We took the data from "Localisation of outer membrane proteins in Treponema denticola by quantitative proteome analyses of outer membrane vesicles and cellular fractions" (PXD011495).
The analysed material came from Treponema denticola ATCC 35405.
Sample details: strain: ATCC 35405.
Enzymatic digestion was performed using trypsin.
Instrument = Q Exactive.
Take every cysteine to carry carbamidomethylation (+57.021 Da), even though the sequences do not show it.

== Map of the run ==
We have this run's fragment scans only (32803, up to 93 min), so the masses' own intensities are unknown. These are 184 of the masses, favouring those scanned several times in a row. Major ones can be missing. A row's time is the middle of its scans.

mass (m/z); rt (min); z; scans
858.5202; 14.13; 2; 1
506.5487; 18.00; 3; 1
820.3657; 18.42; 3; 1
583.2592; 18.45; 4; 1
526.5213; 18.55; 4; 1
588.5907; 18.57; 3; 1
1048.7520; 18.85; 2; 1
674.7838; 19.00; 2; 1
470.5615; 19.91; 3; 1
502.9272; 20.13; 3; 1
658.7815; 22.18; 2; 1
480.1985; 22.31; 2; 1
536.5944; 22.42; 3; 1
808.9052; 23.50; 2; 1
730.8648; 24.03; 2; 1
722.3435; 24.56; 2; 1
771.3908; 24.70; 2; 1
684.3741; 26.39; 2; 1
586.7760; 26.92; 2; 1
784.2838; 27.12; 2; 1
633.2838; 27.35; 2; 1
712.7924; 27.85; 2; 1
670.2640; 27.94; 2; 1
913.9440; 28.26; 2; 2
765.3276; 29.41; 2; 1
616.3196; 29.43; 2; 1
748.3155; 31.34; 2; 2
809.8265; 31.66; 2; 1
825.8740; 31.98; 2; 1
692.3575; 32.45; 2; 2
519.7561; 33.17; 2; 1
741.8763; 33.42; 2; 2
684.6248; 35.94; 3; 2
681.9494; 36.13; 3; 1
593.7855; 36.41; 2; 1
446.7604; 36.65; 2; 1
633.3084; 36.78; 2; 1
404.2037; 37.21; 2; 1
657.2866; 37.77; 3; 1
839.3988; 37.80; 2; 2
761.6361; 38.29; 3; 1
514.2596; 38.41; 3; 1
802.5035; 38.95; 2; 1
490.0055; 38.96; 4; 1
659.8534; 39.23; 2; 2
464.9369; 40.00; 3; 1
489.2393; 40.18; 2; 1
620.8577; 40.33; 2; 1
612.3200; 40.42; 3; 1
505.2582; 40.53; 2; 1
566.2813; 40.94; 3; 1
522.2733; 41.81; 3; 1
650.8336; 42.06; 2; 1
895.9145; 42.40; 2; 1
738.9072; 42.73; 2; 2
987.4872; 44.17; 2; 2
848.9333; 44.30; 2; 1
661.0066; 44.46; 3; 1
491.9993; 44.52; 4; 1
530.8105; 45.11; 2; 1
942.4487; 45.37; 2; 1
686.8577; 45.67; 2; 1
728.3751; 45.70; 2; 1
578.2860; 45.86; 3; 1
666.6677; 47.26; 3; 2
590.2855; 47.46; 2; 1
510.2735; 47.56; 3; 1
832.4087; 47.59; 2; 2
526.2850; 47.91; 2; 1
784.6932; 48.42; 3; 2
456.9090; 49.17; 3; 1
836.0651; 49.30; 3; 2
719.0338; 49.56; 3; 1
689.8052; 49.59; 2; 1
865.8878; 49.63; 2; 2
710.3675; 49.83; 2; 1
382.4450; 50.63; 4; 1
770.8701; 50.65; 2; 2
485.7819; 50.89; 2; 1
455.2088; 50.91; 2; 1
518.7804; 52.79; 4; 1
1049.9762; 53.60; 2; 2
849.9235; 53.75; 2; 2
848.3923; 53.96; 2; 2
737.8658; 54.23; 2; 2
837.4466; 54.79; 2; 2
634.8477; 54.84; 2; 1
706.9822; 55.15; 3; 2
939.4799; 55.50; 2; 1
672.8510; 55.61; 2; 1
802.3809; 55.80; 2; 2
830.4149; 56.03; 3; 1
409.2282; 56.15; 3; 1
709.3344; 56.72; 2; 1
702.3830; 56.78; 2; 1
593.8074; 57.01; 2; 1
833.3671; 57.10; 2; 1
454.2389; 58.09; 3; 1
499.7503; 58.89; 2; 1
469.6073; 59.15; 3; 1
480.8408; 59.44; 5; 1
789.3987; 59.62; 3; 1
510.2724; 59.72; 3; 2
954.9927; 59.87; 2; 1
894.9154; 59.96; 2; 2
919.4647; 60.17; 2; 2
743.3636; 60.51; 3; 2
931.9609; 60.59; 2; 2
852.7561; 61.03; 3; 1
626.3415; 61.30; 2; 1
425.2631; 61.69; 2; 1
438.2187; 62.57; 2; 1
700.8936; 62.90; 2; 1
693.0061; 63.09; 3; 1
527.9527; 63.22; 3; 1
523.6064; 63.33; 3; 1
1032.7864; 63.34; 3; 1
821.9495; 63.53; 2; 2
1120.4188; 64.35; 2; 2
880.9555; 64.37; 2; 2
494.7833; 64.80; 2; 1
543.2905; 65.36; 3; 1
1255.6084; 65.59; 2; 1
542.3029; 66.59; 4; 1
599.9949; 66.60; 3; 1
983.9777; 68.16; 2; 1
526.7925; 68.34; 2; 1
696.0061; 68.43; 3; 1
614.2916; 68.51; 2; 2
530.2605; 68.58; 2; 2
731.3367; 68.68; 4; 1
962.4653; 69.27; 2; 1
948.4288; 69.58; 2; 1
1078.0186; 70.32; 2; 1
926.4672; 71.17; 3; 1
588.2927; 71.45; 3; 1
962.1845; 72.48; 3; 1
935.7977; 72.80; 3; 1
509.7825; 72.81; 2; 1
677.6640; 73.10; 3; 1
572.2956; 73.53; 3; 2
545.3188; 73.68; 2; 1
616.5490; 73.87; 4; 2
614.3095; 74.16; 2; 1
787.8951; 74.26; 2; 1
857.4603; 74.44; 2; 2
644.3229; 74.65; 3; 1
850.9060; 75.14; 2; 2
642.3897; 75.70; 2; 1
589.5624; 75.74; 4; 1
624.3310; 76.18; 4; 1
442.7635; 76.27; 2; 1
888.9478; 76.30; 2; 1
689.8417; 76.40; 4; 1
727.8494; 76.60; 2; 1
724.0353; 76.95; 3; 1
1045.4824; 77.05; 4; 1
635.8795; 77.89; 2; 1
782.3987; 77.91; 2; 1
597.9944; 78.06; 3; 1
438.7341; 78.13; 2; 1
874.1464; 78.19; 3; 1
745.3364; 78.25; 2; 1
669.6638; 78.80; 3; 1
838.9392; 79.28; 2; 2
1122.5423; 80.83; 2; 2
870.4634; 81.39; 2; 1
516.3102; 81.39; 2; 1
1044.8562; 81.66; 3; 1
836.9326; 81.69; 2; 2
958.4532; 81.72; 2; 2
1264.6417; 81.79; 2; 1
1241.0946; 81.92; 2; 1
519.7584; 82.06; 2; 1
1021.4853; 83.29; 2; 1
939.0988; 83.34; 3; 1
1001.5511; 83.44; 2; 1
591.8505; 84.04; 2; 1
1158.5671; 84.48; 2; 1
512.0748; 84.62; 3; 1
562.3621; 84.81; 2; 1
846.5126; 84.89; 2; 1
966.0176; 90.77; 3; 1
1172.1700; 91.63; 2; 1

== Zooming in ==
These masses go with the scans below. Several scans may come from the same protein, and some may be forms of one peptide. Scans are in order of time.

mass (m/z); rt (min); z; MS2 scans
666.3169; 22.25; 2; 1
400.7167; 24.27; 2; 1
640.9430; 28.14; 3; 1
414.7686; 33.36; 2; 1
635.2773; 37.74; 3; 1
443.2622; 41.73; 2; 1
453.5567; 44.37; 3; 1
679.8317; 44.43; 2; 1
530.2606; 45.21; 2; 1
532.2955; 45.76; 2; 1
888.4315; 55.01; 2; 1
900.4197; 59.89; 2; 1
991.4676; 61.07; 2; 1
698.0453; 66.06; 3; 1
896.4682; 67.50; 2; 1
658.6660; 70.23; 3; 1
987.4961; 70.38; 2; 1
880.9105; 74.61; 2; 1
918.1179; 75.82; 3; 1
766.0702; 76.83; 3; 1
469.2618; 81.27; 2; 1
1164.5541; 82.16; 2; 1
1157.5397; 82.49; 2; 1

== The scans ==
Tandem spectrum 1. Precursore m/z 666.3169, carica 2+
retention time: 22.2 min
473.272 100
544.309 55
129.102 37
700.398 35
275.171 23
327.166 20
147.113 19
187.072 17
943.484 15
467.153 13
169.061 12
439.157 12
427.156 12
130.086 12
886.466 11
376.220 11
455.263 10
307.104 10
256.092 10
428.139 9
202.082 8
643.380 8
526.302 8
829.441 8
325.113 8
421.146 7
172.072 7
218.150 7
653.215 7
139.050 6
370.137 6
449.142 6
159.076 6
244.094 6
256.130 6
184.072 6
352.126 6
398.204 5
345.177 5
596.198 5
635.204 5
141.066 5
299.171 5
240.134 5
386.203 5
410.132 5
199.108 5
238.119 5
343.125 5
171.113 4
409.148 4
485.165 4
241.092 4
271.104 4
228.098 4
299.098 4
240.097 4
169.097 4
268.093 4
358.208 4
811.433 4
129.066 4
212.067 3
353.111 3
Proposed peptides:
* EGSNGGEGVAPTGAK at M+1, probability 0.99
Fragment annotation: 147.113 (y1) | 218.150 (y2) | 275.171 (y3) | 376.220 (y4) | 473.272 (y5) | 544.309 (y6) | 643.380 (y7) | 700.398 (y8) | 829.441 (y9) | 886.466 (y10) | 943.484 (y11) | 187.072 (b2) | 129.102 (y1-18) | 130.086 (y1-17) | 358.208 (y4-18) | 455.263 (y5-18) | 526.302 (y6-18) | 811.433 (y9-18) | 169.061 (b2-18) | 256.092 (b3-18) | 370.137 (b4-18) | 427.156 (b5-18) | 428.139 (b5-17) | 485.165 (b6-17) | 159.076 (a2) | 129.066 (internal GA) | 169.097 (internal AP) | 171.113 (internal VA) | 172.072 (internal NG) | 184.072 (internal SN-18) | 199.108 (internal PT) | 202.082 (internal SN) | 238.119 (internal PTG-18) | 244.094 (internal GGE) | 256.130 (internal PTG) | 327.166 (internal APTG)

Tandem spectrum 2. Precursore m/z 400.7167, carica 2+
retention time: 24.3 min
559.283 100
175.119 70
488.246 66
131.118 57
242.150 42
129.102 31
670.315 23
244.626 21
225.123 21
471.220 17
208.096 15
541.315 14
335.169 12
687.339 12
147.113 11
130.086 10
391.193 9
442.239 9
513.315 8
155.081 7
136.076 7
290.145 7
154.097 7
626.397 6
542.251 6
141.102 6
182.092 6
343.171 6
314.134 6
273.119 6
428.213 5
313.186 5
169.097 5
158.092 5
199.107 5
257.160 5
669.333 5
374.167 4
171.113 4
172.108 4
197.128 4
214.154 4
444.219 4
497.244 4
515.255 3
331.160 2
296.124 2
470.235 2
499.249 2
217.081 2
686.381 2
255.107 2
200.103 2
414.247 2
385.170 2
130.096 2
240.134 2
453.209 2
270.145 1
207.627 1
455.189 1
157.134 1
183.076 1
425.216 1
Proposed peptides:
* LQAPTDR, probability 0.99
Fragment annotation: 175.119 (y1) | 290.145 (y2) | 391.193 (y3) | 488.246 (y4) | 244.626 (y4^2) | 559.283 (y5) | 687.339 (y6) | 242.150 (b2) | 313.186 (b3) | 158.092 (y1-17) | 273.119 (y2-17) | 374.167 (y3-17) | 470.235 (y4-18) | 471.220 (y4-17) | 542.251 (y5-17) | 669.333 (y6-18) | 670.315 (y6-17) | 335.169 (y6-18^2) | 225.123 (b2-17) | 214.154 (a2) | 141.102 (internal AP-28) | 169.097 (internal AP) | 171.113 (internal PT-28) | 172.108 (internal QA-28) | 199.107 (internal PT) | 200.103 (internal QA) | 217.081 (internal TD) | 270.145 (internal APT) | 296.124 (internal PTD-18) | 314.134 (internal PTD) | 385.170 (internal APTD)

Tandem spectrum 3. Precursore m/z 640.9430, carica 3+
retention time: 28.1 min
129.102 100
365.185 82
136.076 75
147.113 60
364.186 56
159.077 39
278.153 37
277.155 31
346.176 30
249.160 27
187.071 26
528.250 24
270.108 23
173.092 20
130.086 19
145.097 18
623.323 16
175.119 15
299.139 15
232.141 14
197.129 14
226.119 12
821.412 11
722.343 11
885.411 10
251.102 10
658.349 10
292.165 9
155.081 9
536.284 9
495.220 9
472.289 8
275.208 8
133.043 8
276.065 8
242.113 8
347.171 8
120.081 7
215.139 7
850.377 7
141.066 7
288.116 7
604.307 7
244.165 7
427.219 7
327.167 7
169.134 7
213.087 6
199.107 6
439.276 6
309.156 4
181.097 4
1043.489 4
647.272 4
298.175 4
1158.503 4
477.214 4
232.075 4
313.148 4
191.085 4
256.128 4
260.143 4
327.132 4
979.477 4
Proposed peptides:
* DATATAACDSAYADM[Oxidation]NKK at M+1, probability 0.99
Fragment annotation: 147.113 (y1) | 275.208 (y2) | 536.284 (y4) | 722.343 (y6) | 885.411 (y7) | 1043.489 (y9) | 1158.503 (y10) | 187.071 (b2) | 288.116 (b3) | 129.102 (y1-18) | 130.086 (y1-17) | 472.289 (y4-64) | 658.349 (y6-64) | 821.412 (y7-64) | 979.477 (y9-64) | 270.108 (b3-18) | 159.077 (a2) | 133.043 (C(cam) immonium) | 136.076 (Y immonium)

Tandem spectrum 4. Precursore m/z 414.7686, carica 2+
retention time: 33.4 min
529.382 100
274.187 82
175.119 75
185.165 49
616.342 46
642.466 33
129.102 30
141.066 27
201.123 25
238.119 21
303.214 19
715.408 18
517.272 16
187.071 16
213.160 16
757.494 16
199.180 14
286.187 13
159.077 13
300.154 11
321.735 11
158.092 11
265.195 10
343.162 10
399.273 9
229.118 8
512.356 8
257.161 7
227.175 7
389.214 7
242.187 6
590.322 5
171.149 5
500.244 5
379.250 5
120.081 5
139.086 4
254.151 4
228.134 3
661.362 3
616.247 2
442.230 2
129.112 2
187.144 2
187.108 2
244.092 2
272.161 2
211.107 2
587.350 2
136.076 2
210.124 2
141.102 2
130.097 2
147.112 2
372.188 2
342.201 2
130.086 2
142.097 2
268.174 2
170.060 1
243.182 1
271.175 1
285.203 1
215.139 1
Proposed peptides:
* ADILLKR, probability 0.70
* another sequence or form, probability 0.30
Fragment annotation: 175.119 (y1) | 303.214 (y2) | 529.382 (y4) | 265.195 (y4^2) | 642.466 (y5) | 321.735 (y5^2) | 757.494 (y6) | 379.250 (y6^2) | 187.071 (b2) | 300.154 (b3) | 158.092 (y1-17) | 285.203 (y2-18) | 286.187 (y2-17) | 399.273 (y3-17) | 512.356 (y4-17) | 159.077 (a2) | 272.161 (a3) | 199.180 (internal IL-28) | 201.123 (internal DI-28) | 227.175 (internal IL) | 229.118 (internal DI) | 242.187 (internal LK) | 342.201 (internal DIL) | 129.112 (R immonium)

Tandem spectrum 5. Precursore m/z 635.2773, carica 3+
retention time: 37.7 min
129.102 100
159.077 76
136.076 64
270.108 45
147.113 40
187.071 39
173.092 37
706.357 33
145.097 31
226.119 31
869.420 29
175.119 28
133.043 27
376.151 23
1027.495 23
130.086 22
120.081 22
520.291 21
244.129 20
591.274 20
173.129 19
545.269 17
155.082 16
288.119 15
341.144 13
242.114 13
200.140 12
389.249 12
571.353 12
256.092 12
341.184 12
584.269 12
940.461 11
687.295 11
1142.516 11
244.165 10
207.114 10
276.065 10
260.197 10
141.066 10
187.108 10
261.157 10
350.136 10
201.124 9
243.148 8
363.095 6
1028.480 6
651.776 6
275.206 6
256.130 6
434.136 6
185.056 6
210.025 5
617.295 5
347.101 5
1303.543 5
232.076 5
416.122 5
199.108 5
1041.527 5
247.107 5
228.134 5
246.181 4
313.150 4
Proposed peptides:
* DATATAACDSAYADMNKK, probability 0.99
Fragment annotation: 147.113 (y1) | 275.206 (y2) | 389.249 (y3) | 520.291 (y4) | 706.357 (y6) | 869.420 (y7) | 940.461 (y8) | 1027.495 (y9) | 1142.516 (y10) | 651.776 (y11^2) | 687.295 (y12^2) | 187.071 (b2) | 288.119 (b3) | 129.102 (y1-18) | 130.086 (y1-17) | 270.108 (b3-18) | 341.144 (b4-18) | 584.269 (b7-18) | 159.077 (a2) | 145.097 (internal AT-28) | 155.082 (internal AT-18) | 173.092 (internal AT) | 226.119 (internal ATA-18) | 232.076 (internal AC) | 244.129 (internal ATA) | 276.065 (internal CD) | 347.101 (internal ACD) | 350.136 (internal YAD) | 363.095 (internal CDS) | 434.136 (internal ACDS) | 133.043 (C(cam) immonium) | 136.076 (Y immonium)

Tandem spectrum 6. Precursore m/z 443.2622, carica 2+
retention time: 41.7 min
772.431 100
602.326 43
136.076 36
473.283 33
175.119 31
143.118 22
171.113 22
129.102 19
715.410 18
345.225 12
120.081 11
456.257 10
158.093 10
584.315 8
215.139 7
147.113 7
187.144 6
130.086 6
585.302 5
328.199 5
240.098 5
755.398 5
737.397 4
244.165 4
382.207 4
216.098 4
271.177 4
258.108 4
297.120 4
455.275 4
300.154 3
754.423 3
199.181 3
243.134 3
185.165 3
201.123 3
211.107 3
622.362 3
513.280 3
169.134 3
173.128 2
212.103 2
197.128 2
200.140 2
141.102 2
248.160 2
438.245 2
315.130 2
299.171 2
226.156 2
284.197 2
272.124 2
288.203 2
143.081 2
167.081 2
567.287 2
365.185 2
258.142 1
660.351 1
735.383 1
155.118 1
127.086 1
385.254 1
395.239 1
Proposed peptides:
* IGIEQGIR, probability 0.99
Fragment annotation: 175.119 (y1) | 288.203 (y2) | 345.225 (y3) | 473.283 (y4) | 602.326 (y5) | 715.410 (y6) | 772.431 (y7) | 171.113 (b2) | 284.197 (b3) | 158.093 (y1-17) | 271.177 (y2-17) | 328.199 (y3-17) | 455.275 (y4-18) | 456.257 (y4-17) | 584.315 (y5-18) | 585.302 (y5-17) | 754.423 (y7-18) | 755.398 (y7-17) | 143.118 (a2) | 215.139 (internal IE-28) | 240.098 (internal EQ-18) | 243.134 (internal IE) | 258.108 (internal EQ) | 297.120 (internal EQG-18) | 299.171 (internal QGI) | 300.154 (internal GIE) | 315.130 (internal EQG)

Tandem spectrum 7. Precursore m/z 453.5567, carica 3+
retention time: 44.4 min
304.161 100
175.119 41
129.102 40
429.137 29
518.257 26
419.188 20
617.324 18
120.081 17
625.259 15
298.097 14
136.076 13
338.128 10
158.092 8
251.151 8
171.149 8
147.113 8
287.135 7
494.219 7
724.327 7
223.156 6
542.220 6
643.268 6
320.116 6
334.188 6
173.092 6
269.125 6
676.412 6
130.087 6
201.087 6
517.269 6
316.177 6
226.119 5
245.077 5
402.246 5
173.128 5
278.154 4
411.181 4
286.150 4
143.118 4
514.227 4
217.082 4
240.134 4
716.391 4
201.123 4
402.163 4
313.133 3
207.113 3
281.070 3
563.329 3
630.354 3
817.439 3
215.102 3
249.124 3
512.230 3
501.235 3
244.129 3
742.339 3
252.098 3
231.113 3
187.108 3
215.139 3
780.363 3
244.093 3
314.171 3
Proposed peptides:
* MCHITVVVDER, probability 0.99
Fragment annotation: 175.119 (y1) | 304.161 (y2) | 419.188 (y3) | 518.257 (y4) | 617.324 (y5) | 716.391 (y6) | 817.439 (y7) | 429.137 (b3) | 542.220 (b4) | 643.268 (b5) | 742.339 (b6) | 158.092 (y1-17) | 286.150 (y2-18) | 287.135 (y2-17) | 402.163 (y3-17) | 501.235 (y4-17) | 625.259 (b5-18) | 313.133 (b5-18^2) | 724.327 (b6-18) | 514.227 (a4) | 173.128 (internal TV-28) | 187.108 (internal VD-28) | 201.123 (internal TV) | 215.102 (internal VD) | 215.139 (internal IT) | 217.082 (internal DE-28) | 223.156 (internal HI-28) | 245.077 (internal DE) | 251.151 (internal HI) | 298.097 (internal CH) | 314.171 (internal VVD) | 411.181 (internal CHI) | 512.230 (internal CHIT)

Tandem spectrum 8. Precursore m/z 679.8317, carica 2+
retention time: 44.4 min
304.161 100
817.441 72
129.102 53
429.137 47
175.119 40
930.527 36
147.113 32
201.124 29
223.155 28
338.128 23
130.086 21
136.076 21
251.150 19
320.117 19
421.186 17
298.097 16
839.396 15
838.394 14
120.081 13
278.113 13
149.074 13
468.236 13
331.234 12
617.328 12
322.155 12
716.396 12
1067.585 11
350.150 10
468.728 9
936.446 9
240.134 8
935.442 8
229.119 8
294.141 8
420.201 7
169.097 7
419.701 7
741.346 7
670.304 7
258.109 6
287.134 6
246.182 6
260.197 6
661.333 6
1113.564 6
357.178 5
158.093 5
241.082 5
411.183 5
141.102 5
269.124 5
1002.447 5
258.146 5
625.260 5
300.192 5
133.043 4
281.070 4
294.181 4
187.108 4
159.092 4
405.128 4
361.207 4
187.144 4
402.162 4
The same neutral mass as scan 7, at another charge and at about the same time. Shared peaks include scan 7's b3, y1, y2, y5, y6 and y7.
Proposed peptides:
* MCHITVVVDER, probability 0.99
Fragment annotation: 175.119 (y1) | 304.161 (y2) | 617.328 (y5) | 716.396 (y6) | 817.441 (y7) | 930.527 (y8) | 1067.585 (y9) | 429.137 (b3) | 158.093 (y1-17) | 287.134 (y2-17) | 402.162 (y3-17) | 625.260 (b5-18) | 300.192 (internal TVV) | 411.183 (internal CHI) | 133.043 (C(cam) immonium)

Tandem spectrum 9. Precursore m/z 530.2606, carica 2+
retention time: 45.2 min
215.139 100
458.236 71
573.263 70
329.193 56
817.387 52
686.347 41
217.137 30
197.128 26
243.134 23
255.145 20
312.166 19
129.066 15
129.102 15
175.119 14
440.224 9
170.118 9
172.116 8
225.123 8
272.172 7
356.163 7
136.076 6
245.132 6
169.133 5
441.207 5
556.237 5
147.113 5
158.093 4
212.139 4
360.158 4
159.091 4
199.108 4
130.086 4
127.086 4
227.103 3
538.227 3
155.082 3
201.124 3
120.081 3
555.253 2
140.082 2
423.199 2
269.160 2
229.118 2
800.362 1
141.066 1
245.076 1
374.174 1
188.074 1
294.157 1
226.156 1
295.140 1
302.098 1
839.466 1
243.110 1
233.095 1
Proposed peptides:
* EIMIDEGPR, probability 0.99
Fragment annotation: 175.119 (y1) | 272.172 (y2) | 329.193 (y3) | 458.236 (y4) | 573.263 (y5) | 686.347 (y6) | 817.387 (y7) | 243.134 (b2) | 374.174 (b3) | 158.093 (y1-17) | 255.145 (y2-17) | 312.166 (y3-17) | 440.224 (y4-18) | 441.207 (y4-17) | 555.253 (y5-18) | 556.237 (y5-17) | 800.362 (y7-17) | 225.123 (b2-18) | 356.163 (b3-18) | 215.139 (a2) | 127.086 (internal GP-28) | 155.082 (internal GP) | 201.124 (internal ID-28) | 217.137 (internal IM-28) | 229.118 (internal ID) | 245.076 (internal DE) | 245.132 (internal IM) | 302.098 (internal DEG) | 360.158 (internal MID)

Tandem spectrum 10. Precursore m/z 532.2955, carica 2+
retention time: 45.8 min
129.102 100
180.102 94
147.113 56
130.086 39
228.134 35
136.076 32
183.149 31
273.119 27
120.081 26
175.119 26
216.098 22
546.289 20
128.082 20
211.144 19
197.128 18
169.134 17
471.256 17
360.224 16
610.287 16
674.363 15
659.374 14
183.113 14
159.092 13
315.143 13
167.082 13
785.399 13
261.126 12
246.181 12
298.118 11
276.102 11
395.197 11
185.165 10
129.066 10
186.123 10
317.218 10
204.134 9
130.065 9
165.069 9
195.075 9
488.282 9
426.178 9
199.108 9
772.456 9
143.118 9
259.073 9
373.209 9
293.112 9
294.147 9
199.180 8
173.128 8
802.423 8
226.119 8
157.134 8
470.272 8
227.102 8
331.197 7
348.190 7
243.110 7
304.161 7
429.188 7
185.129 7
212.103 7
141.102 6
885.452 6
Proposed peptides:
* GAVLISQTM[Oxidation]K, probability 0.99
Fragment annotation: 147.113 (y1) | 294.147 (y2) | 395.197 (y3) | 610.287 (y5) | 129.066 (b2) | 228.134 (b3) | 129.102 (y1-18) | 130.086 (y1-17) | 331.197 (y3-64) | 546.289 (y5-64) | 659.374 (y6-64) | 772.456 (y7-64)

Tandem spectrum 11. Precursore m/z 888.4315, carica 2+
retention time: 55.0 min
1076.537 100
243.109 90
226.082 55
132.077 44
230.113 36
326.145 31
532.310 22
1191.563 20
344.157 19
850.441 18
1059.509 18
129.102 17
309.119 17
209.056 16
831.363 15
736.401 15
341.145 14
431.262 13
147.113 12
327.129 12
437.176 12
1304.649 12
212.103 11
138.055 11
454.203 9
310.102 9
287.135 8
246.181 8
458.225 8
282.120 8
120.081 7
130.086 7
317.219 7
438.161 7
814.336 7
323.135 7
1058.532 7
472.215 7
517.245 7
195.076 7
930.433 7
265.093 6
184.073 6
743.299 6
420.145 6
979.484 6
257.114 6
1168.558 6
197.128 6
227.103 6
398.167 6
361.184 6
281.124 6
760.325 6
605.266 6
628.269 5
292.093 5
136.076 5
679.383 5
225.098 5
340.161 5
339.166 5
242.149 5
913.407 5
Proposed peptides:
* NQTQLDPENGFTNAVK, probability 0.99
Fragment annotation: 147.113 (y1) | 246.181 (y2) | 317.219 (y3) | 431.262 (y4) | 532.310 (y5) | 679.383 (y6) | 736.401 (y7) | 850.441 (y8) | 979.484 (y9) | 1076.537 (y10) | 1191.563 (y11) | 1304.649 (y12) | 243.109 (b2) | 344.157 (b3) | 472.215 (b4) | 129.102 (y1-18) | 130.086 (y1-17) | 1058.532 (y10-18) | 1059.509 (y10-17) | 225.098 (b2-18) | 226.082 (b2-17) | 326.145 (b3-18) | 327.129 (b3-17) | 454.203 (b4-18) | 212.103 (internal QT-18) | 227.103 (internal PE) | 230.113 (internal QT) | 242.149 (internal QL) | 287.135 (internal TNA) | 323.135 (internal PEN-18) | 341.145 (internal PEN) | 398.167 (internal PENG) | 458.225 (internal TQLD) | 120.081 (F immonium)

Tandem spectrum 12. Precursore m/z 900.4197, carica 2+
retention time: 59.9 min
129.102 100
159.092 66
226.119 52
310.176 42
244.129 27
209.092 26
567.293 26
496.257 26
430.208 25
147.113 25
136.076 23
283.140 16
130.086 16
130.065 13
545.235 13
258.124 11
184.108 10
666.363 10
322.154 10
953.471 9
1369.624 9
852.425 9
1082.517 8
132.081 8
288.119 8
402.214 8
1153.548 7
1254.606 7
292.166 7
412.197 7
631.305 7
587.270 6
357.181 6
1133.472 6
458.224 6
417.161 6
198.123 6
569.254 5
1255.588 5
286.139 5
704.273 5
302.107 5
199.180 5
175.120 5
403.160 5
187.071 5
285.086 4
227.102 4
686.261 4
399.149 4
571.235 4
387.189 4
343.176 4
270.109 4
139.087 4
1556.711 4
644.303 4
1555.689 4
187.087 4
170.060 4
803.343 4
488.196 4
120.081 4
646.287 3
Proposed peptides:
* DKWDTAETGEVAWYK at M+1, probability 0.99
Fragment annotation: 147.113 (y1) | 310.176 (y2) | 496.257 (y3) | 567.293 (y4) | 666.363 (y5) | 852.425 (y7) | 953.471 (y8) | 1082.517 (y9) | 1153.548 (y10) | 1254.606 (y11) | 1369.624 (y12) | 1555.689 (y13) | 244.129 (b2) | 430.208 (b3) | 545.235 (b4) | 646.287 (b5) | 1133.472 (b10) | 129.102 (y1-18) | 130.086 (y1-17) | 292.166 (y2-18) | 226.119 (b2-18) | 227.102 (b2-17) | 412.197 (b3-18) | 402.214 (a3) | 187.071 (internal GE) | 258.124 (internal AW) | 270.109 (internal DTA-18) | 286.139 (internal GEV) | 288.119 (internal DTA) | 387.189 (internal TGEV) | 403.160 (internal WDT) | 417.161 (internal DTAE) | 136.076 (Y immonium) | 159.092 (W immonium)

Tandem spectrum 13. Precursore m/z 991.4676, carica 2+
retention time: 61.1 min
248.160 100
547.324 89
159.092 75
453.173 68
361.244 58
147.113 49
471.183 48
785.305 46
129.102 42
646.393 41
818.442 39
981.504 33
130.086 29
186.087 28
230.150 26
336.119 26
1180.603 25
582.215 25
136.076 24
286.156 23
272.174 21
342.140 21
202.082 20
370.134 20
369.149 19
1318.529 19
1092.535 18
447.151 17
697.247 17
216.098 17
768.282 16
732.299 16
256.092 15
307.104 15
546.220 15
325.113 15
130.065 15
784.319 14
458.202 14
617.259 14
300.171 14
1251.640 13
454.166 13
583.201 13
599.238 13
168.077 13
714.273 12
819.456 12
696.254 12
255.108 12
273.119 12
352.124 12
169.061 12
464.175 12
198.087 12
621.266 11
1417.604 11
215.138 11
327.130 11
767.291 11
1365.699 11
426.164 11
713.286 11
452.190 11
Proposed peptides:
* QGSNTENAAQYGDVWLTK, probability 0.99
Fragment annotation: 147.113 (y1) | 248.160 (y2) | 361.244 (y3) | 547.324 (y4) | 646.393 (y5) | 818.442 (y7) | 981.504 (y8) | 1180.603 (y10) | 1251.640 (y11) | 186.087 (b2) | 273.119 (b3) | 617.259 (b6) | 129.102 (y1-18) | 130.086 (y1-17) | 230.150 (y2-18) | 1092.535 (y9-17) | 168.077 (b2-18) | 169.061 (b2-17) | 255.108 (b3-18) | 256.092 (b3-17) | 369.149 (b4-18) | 370.134 (b4-17) | 471.183 (b5-17) | 599.238 (b6-18) | 713.286 (b7-18) | 714.273 (b7-17) | 784.319 (b8-18) | 785.305 (b8-17) | 1318.529 (b13-18) | 1417.604 (b14-18) | 198.087 (internal NT-18) | 202.082 (internal SN) | 215.138 (internal LT) | 216.098 (internal NT) | 272.174 (internal WL-28) | 286.156 (internal VW) | 300.171 (internal WL) | 336.119 (internal YGD) | 458.202 (internal GDVW) | 464.175 (internal QYGD) | 136.076 (Y immonium) | 159.092 (W immonium)

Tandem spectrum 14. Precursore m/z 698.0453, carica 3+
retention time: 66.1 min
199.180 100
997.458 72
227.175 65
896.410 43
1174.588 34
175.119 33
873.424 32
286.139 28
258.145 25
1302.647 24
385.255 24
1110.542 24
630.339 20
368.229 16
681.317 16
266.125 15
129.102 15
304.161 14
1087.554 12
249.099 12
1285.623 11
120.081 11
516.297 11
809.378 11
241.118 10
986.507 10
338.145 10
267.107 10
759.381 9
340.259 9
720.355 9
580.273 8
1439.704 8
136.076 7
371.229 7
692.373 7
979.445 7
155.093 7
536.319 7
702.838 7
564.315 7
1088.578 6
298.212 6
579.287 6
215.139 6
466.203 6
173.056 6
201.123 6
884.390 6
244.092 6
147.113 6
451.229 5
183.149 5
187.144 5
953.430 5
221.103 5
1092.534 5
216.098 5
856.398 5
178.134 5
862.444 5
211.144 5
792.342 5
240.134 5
Proposed peptides:
* IIILAEHQSTINENMPLR, probability 0.99
Fragment annotation: 175.119 (y1) | 385.255 (y3) | 516.297 (y4) | 630.339 (y5) | 759.381 (y6) | 873.424 (y7) | 986.507 (y8) | 1087.554 (y9) | 1174.588 (y10) | 1302.647 (y11) | 1439.704 (y12) | 720.355 (y12^2) | 227.175 (b2) | 340.259 (b3) | 368.229 (y3-17) | 856.398 (y7-17) | 579.287 (y10-17^2) | 1285.623 (y11-17) | 199.180 (a2) | 692.373 (p-17^3) | 183.149 (internal PL-28) | 187.144 (internal TI-28) | 211.144 (internal PL) | 215.139 (internal TI) | 216.098 (internal QS) | 244.092 (internal NE) | 249.099 (internal EH-18) | 266.125 (internal HQ) | 267.107 (internal EH) | 298.212 (internal ILA) | 338.145 (internal AEH) | 451.229 (internal LAEH) | 466.203 (internal AEHQ)

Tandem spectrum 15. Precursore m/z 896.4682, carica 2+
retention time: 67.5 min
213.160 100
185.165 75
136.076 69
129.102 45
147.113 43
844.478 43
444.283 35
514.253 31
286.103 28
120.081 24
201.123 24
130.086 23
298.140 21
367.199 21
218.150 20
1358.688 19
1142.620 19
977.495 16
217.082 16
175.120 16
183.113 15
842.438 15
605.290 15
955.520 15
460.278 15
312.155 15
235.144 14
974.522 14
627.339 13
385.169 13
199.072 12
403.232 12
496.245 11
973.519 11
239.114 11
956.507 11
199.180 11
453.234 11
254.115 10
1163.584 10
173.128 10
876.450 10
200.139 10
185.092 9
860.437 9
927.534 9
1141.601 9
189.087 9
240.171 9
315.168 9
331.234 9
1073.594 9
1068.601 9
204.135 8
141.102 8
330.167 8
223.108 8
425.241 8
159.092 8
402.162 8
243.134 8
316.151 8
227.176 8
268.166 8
Proposed peptides:
* RVDELTQILQNDGYK, probability 0.90
Fragment annotation: 147.113 (y1) | 367.199 (y3) | 842.438 (b7) | 955.520 (b8) | 1068.601 (b9) | 129.102 (y1-18) | 130.086 (y1-17) | 136.076 (Y immonium)

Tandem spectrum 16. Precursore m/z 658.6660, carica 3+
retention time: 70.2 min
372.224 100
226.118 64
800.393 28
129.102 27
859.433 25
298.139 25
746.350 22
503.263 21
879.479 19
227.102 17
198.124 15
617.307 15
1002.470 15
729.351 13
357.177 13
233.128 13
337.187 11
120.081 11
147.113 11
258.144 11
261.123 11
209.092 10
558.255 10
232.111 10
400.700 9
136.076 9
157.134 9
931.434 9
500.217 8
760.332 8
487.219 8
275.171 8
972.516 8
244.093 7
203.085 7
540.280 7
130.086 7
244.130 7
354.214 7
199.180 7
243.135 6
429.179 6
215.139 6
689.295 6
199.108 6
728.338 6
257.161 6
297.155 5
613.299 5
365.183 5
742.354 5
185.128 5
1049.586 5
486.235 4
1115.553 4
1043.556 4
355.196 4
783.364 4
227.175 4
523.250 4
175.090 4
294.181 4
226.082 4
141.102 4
Proposed peptides:
* NKPYPEAMAILENMPQK, probability 0.99
Fragment annotation: 147.113 (y1) | 275.171 (y2) | 372.224 (y3) | 617.307 (y5) | 746.350 (y6) | 859.433 (y7) | 972.516 (y8) | 1043.556 (y9) | 503.263 (b4) | 729.351 (b6) | 365.183 (b6^2) | 800.393 (b7) | 400.700 (b7^2) | 931.434 (b8) | 1002.470 (b9) | 1115.553 (b10) | 129.102 (y1-18) | 130.086 (y1-17) | 257.161 (y2-18) | 258.144 (y2-17) | 354.214 (y3-18) | 355.196 (y3-17) | 728.338 (y6-18) | 226.118 (b2-17) | 486.235 (b4-17) | 783.364 (b7-17) | 157.134 (internal AI-28) | 175.090 (internal AM-28) | 185.128 (internal AI) | 199.108 (internal PE-28) | 199.180 (internal IL-28) | 203.085 (internal AM) | 209.092 (internal PE-18) | 215.139 (internal LE-28) | 226.082 (internal EN-18) | 227.102 (internal PE) | 227.175 (internal IL) | 233.128 (internal PY-28) | 243.135 (internal LE) | 244.093 (internal EN) | 261.123 (internal PY) | 298.139 (internal PEA) | 357.177 (internal LEN) | 429.179 (internal PEAM) | 487.219 (internal PYPE) | 500.217 (internal PEAMA) | 558.255 (internal PYPEA) | 613.299 (internal PEAMAI) | 689.295 (internal PYPEAM) | 136.076 (Y immonium)

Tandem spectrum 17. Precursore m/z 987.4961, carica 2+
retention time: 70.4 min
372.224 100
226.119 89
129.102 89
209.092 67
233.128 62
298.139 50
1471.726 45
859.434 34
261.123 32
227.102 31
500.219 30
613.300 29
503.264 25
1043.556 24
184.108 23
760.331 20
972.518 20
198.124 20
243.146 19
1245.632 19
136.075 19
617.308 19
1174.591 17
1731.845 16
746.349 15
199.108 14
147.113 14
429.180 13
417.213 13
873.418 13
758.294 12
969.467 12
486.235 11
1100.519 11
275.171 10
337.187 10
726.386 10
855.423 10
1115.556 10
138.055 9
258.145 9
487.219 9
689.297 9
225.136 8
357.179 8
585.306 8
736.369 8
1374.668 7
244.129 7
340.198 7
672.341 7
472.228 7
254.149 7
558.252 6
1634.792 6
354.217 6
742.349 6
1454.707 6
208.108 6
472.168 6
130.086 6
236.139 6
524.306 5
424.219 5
The same neutral mass as scan 16, in a different charge state and at about the same time. The peaks in common include that scan's y1, y2, y3, y5, y6, y7, y8 and y9.
Proposed peptides:
* NKPYPEAMAILENMPQK, probability 0.99
Fragment annotation: 147.113 (y1) | 275.171 (y2) | 372.224 (y3) | 617.308 (y5) | 746.349 (y6) | 859.434 (y7) | 972.518 (y8) | 1043.556 (y9) | 1174.591 (y10) | 1245.632 (y11) | 1374.668 (y12) | 1634.792 (y14) | 1731.845 (y15) | 243.146 (b2) | 340.198 (b3) | 503.264 (b4) | 1115.556 (b10) | 1471.726 (b13) | 736.369 (b13^2) | 129.102 (y1-18) | 130.086 (y1-17) | 258.145 (y2-17) | 354.217 (y3-18) | 225.136 (b2-18) | 226.119 (b2-17) | 486.235 (b4-17) | 1454.707 (b13-17) | 199.108 (internal PE-28) | 209.092 (internal PE-18) | 227.102 (internal PE) | 233.128 (internal PY-28) | 261.123 (internal PY) | 298.139 (internal PEA) | 357.179 (internal LEN) | 429.180 (internal PEAM) | 487.219 (internal PYPE) | 500.219 (internal PEAMA) | 558.252 (internal PYPEA) | 613.300 (internal PEAMAI) | 689.297 (internal PYPEAM) | 136.075 (Y immonium)

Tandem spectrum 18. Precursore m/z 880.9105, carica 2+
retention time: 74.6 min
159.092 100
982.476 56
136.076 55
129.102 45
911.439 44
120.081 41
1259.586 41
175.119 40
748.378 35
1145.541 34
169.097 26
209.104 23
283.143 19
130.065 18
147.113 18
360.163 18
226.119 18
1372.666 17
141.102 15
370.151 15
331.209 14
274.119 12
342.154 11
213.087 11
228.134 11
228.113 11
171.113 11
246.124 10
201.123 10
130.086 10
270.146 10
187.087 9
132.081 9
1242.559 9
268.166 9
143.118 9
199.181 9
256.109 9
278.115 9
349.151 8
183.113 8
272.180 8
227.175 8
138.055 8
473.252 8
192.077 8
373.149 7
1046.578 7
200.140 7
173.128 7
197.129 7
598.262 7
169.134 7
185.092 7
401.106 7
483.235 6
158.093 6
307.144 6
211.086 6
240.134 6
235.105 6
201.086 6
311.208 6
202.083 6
Proposed peptides:
* GGSWLNYAYGCTVGVR at M+1, probability 0.90
Fragment annotation: 175.119 (y1) | 331.209 (y3) | 748.378 (y7) | 911.439 (y8) | 982.476 (y9) | 1145.541 (y10) | 1259.586 (y11) | 1372.666 (y12) | 202.083 (b3) | 158.093 (y1-17) | 1242.559 (y11-17) | 370.151 (b4-18) | 483.235 (b5-18) | 598.262 (b6-17) | 173.128 (internal TV-28) | 183.113 (internal TV-18) | 200.140 (internal LN-28) | 201.123 (internal TV) | 228.134 (internal LN) | 246.124 (internal SW-28) | 256.109 (internal SW-18) | 274.119 (internal SW) | 278.115 (internal NY) | 349.151 (internal NYA) | 136.076 (Y immonium) | 159.092 (W immonium)

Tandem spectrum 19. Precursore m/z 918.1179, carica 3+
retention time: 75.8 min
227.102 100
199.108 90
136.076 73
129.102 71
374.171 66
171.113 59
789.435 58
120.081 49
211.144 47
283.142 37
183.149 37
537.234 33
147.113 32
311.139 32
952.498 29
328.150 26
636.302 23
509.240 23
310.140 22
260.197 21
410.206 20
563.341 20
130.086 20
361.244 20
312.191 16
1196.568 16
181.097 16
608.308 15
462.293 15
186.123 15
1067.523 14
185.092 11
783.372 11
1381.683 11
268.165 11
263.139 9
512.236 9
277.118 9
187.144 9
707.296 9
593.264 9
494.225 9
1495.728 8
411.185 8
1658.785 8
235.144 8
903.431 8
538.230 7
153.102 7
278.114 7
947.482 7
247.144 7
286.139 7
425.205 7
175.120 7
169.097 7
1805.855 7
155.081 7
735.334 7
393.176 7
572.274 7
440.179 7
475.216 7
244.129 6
Proposed peptides:
* IPTPEFYVFYNGKEDYPETTTLK, probability 0.99
Fragment annotation: 147.113 (y1) | 260.197 (y2) | 361.244 (y3) | 462.293 (y4) | 563.341 (y5) | 789.435 (y7) | 952.498 (y8) | 1067.523 (y9) | 1196.568 (y10) | 1381.683 (y12) | 1495.728 (y13) | 1658.785 (y14) | 1805.855 (y15) | 903.431 (y15^2) | 211.144 (b2) | 312.191 (b3) | 947.482 (b8) | 129.102 (y1-18) | 130.086 (y1-17) | 183.149 (a2) | 310.140 (internal TPE-18) | 328.150 (internal TPE) | 374.171 (internal PEF) | 410.206 (internal FYV) | 425.205 (internal PTPE) | 440.179 (internal EFY) | 475.216 (internal TPEF) | 537.234 (internal PEFY) | 572.274 (internal PTPEF) | 636.302 (internal PEFYV) | 735.334 (internal PTPEFY) | 783.372 (internal PEFYVF) | 120.081 (F immonium) | 136.076 (Y immonium)

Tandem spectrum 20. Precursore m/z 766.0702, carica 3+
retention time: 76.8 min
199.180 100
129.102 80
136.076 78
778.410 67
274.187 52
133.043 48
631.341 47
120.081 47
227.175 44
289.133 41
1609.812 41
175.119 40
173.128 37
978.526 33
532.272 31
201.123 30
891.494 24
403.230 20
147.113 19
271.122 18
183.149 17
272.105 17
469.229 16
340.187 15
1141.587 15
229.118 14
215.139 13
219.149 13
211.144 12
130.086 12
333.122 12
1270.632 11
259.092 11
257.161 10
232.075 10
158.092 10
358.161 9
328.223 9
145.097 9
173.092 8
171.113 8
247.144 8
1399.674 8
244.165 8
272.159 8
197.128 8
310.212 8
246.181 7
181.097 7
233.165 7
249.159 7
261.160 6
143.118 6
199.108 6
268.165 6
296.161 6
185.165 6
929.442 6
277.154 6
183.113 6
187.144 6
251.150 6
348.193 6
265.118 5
Proposed peptides:
* ILTACKPLEEYSLFVEEVR, probability 0.99
Fragment annotation: 175.119 (y1) | 274.187 (y2) | 403.230 (y3) | 532.272 (y4) | 631.341 (y5) | 778.410 (y6) | 891.494 (y7) | 978.526 (y8) | 1141.587 (y9) | 1270.632 (y10) | 1399.674 (y11) | 1609.812 (y13) | 227.175 (b2) | 328.223 (b3) | 158.092 (y1-17) | 257.161 (y2-17) | 310.212 (b3-18) | 199.180 (a2) | 145.097 (internal TA-28) | 173.092 (internal TA) | 173.128 (internal SL-28) | 183.113 (internal SL-18) | 183.149 (internal PL-28) | 187.144 (internal LT-28) | 197.128 (internal LT-18) | 201.123 (internal SL) | 211.144 (internal PL) | 215.139 (internal LT) | 219.149 (internal FV-28) | 229.118 (internal VE) | 232.075 (internal AC) | 233.165 (internal LF-28) | 247.144 (internal FV) | 259.092 (internal EE) | 261.160 (internal LF) | 289.133 (internal CK) | 333.122 (internal TAC) | 340.187 (internal PLE) | 348.193 (internal SLF) | 358.161 (internal VEE) | 469.229 (internal PLEE) | 120.081 (F immonium) | 133.043 (C(cam) immonium) | 136.076 (Y immonium)

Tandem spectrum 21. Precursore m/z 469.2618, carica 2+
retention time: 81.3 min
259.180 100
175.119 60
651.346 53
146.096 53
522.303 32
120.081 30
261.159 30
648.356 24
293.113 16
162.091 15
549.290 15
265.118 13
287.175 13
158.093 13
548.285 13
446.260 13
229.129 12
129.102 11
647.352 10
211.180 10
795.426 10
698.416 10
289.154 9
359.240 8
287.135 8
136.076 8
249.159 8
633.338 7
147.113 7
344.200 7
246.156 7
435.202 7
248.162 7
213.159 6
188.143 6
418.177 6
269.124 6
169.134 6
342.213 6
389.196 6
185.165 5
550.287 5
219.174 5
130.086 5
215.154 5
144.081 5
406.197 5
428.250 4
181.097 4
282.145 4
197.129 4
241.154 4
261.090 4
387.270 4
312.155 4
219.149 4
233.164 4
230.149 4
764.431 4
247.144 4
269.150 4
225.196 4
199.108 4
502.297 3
Proposed peptides:
* [Delta:H(2)C(2)]-FLEYIAR, probability 0.85
* another sequence or form, probability 0.15
Fragment annotation: 175.119 (y1) | 246.156 (y2) | 359.240 (y3) | 522.303 (y4) | 651.346 (y5) | 764.431 (y6) | 287.175 (b2) | 158.093 (y1-17) | 229.129 (y2-17) | 342.213 (y3-17) | 633.338 (y5-18) | 146.096 (a1) | 259.180 (a2) | 265.118 (internal EY-28) | 293.113 (internal EY) | 406.197 (internal LEY) | 120.081 (F immonium) | 136.076 (Y immonium)

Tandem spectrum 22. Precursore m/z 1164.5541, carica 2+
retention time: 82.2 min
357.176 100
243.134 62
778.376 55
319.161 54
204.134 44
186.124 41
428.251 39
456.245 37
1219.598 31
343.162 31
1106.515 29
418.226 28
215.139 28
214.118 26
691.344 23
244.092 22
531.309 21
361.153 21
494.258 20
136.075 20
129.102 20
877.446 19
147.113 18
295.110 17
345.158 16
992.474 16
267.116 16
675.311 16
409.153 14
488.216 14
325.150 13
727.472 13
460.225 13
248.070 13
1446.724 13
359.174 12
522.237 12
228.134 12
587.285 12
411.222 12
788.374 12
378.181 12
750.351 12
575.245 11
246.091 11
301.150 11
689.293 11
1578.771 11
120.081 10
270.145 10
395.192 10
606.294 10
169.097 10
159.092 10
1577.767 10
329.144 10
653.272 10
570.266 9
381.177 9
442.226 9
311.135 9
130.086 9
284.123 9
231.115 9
Proposed peptides:
* LENVMYMNIINDVSCLVDGK at M+1, probability 0.99
Fragment annotation: 147.113 (y1) | 204.134 (y2) | 319.161 (y3) | 418.226 (y4) | 531.309 (y5) | 691.344 (y6) | 778.376 (y7) | 877.446 (y8) | 992.474 (y9) | 1106.515 (y10) | 1219.598 (y11) | 1446.724 (y13) | 1577.767 (y14) | 243.134 (b2) | 357.176 (b3) | 456.245 (b4) | 587.285 (b5) | 750.351 (b6) | 129.102 (y1-18) | 130.086 (y1-17) | 186.124 (y2-18) | 301.150 (y3-18) | 215.139 (a2) | 428.251 (a4) | 214.118 (internal NV) | 228.134 (internal NI) | 231.115 (internal VM) | 244.092 (internal EN) | 246.091 (internal MN) | 248.070 (internal SC) | 267.116 (internal MY-28) | 295.110 (internal MY) | 325.150 (internal ENV-18) | 329.144 (internal NDV) | 343.162 (internal ENV) | 345.158 (internal NVM) | 359.174 (internal MNI) | 361.153 (internal SCL) | 409.153 (internal YMN) | 442.226 (internal INDV) | 460.225 (internal VSCL) | 488.216 (internal CLVD) | 522.237 (internal YMNI) | 136.075 (Y immonium) | 1578.771 (y14 isotope)

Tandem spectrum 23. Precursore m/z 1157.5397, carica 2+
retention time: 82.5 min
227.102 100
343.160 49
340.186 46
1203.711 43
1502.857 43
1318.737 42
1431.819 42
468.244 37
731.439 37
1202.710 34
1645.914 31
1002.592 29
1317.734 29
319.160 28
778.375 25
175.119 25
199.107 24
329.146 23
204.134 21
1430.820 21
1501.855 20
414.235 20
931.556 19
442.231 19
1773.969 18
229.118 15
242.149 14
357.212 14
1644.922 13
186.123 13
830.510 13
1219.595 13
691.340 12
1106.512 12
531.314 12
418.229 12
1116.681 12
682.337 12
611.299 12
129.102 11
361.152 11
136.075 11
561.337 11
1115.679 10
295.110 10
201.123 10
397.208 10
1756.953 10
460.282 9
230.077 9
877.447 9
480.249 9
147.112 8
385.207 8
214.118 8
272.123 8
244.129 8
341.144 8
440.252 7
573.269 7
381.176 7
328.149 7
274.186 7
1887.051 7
Proposed peptides:
* LDNVMYMN[Deamidated]IINDVSCLVDGK, probability 0.90
Fragment annotation: 147.112 (y1) | 204.134 (y2) | 319.160 (y3) | 418.229 (y4) | 531.314 (y5) | 691.340 (y6) | 778.375 (y7) | 877.447 (y8) | 1106.512 (y10) | 1219.595 (y11) | 229.118 (b2) | 343.160 (b3) | 442.231 (b4) | 573.269 (b5) | 129.102 (y1-18) | 186.123 (y2-18) | 201.123 (a2) | 414.235 (a4) | 272.123 (internal VDG) | 329.146 (internal DNV) | 361.152 (internal SCL) | 385.207 (internal LVDG) | 136.075 (Y immonium)

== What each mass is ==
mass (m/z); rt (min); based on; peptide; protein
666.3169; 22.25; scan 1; EGSNGGEGVAPTGAK at M+1; Sulfatase-modifying factor enzyme-like domain-containing protein (Q73KW6)
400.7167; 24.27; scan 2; LQAPTDR; Transposase (putative) YhgA-like domain-containing protein (Q73LC7)
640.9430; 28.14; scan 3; DATATAACDSAYADM[Oxidation]NKK at M+1; Sulfatase-modifying factor enzyme-like domain-containing protein (Q73KW6)
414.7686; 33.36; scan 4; ADILLKR (uncertain); rplV, if the peptide is right
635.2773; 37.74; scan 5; DATATAACDSAYADMNKK; Sulfatase-modifying factor enzyme-like domain-containing protein (Q73KW6)
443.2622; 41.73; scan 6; IGIEQGIR; a variant or close relative of Transposase (putative) YhgA-like domain-containing protein (Q73LC7)
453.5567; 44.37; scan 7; MCHITVVVDER; rplV
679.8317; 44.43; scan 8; MCHITVVVDER; rplV
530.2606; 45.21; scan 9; EIMIDEGPR; rplV
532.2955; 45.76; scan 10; GAVLISQTM[Oxidation]K; rplV
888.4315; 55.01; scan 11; NQTQLDPENGFTNAVK; Transposase (putative) YhgA-like domain-containing protein (Q73LC7)
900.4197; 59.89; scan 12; DKWDTAETGEVAWYK at M+1; Sulfatase-modifying factor enzyme-like domain-containing protein (Q73KW6)
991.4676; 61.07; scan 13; QGSNTENAAQYGDVWLTK; Sulfatase-modifying factor enzyme-like domain-containing protein (Q73KW6)
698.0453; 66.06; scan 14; IIILAEHQSTINENMPLR; Transposase (putative) YhgA-like domain-containing protein (Q73LC7)
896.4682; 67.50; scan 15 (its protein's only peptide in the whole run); RVDELTQILQNDGYK; Glyoxalase family protein (Q73MY9) (rests on one peptide)
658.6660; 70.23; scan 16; NKPYPEAMAILENMPQK; rplV
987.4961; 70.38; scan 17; NKPYPEAMAILENMPQK; rplV
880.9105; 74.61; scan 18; GGSWLNYAYGCTVGVR at M+1; Sulfatase-modifying factor enzyme-like domain-containing protein (Q73KW6)
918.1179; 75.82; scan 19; IPTPEFYVFYNGKEDYPETTTLK; Transposase (putative) YhgA-like domain-containing protein (Q73LC7)
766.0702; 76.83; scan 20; ILTACKPLEEYSLFVEEVR; Transposase (putative) YhgA-like domain-containing protein (Q73LC7)
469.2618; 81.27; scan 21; [Delta:H(2)C(2)]-FLEYIAR; Transposase (putative) YhgA-like domain-containing protein (Q73LC7)
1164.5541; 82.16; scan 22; LENVMYMNIINDVSCLVDGK at M+1; Transposase (putative) YhgA-like domain-containing protein (Q73LC7)
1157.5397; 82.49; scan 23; LDNVMYMN[Deamidated]IINDVSCLVDGK; a variant or close relative of Transposase (putative) YhgA-like domain-containing protein (Q73LC7)

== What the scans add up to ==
- Scans 1, 3, 5, 12, 13 and 18: 5 peptides of Sulfatase-modifying factor enzyme-like domain-containing protein (TDE_2101, Q73KW6). These scans cover residues 131-145, 188-205, 222-239, 248-262 and 321-336 of its 356 residues.
- Scans 2, 6, 11, 14, 19, 20, 21, 22 and 23: 9 peptides of Transposase (putative) YhgA-like domain-containing protein (TDE_1938, Q73LC7) or of its close relatives.
- Scans 7, 8, 9, 10, 16 and 17: 4 peptides of Large ribosomal subunit protein uL22 (rplV, Q73PM7). These scans cover residues 30-56, 78-86 and 105-115 of its 118 residues. Scan 4 may belong here too.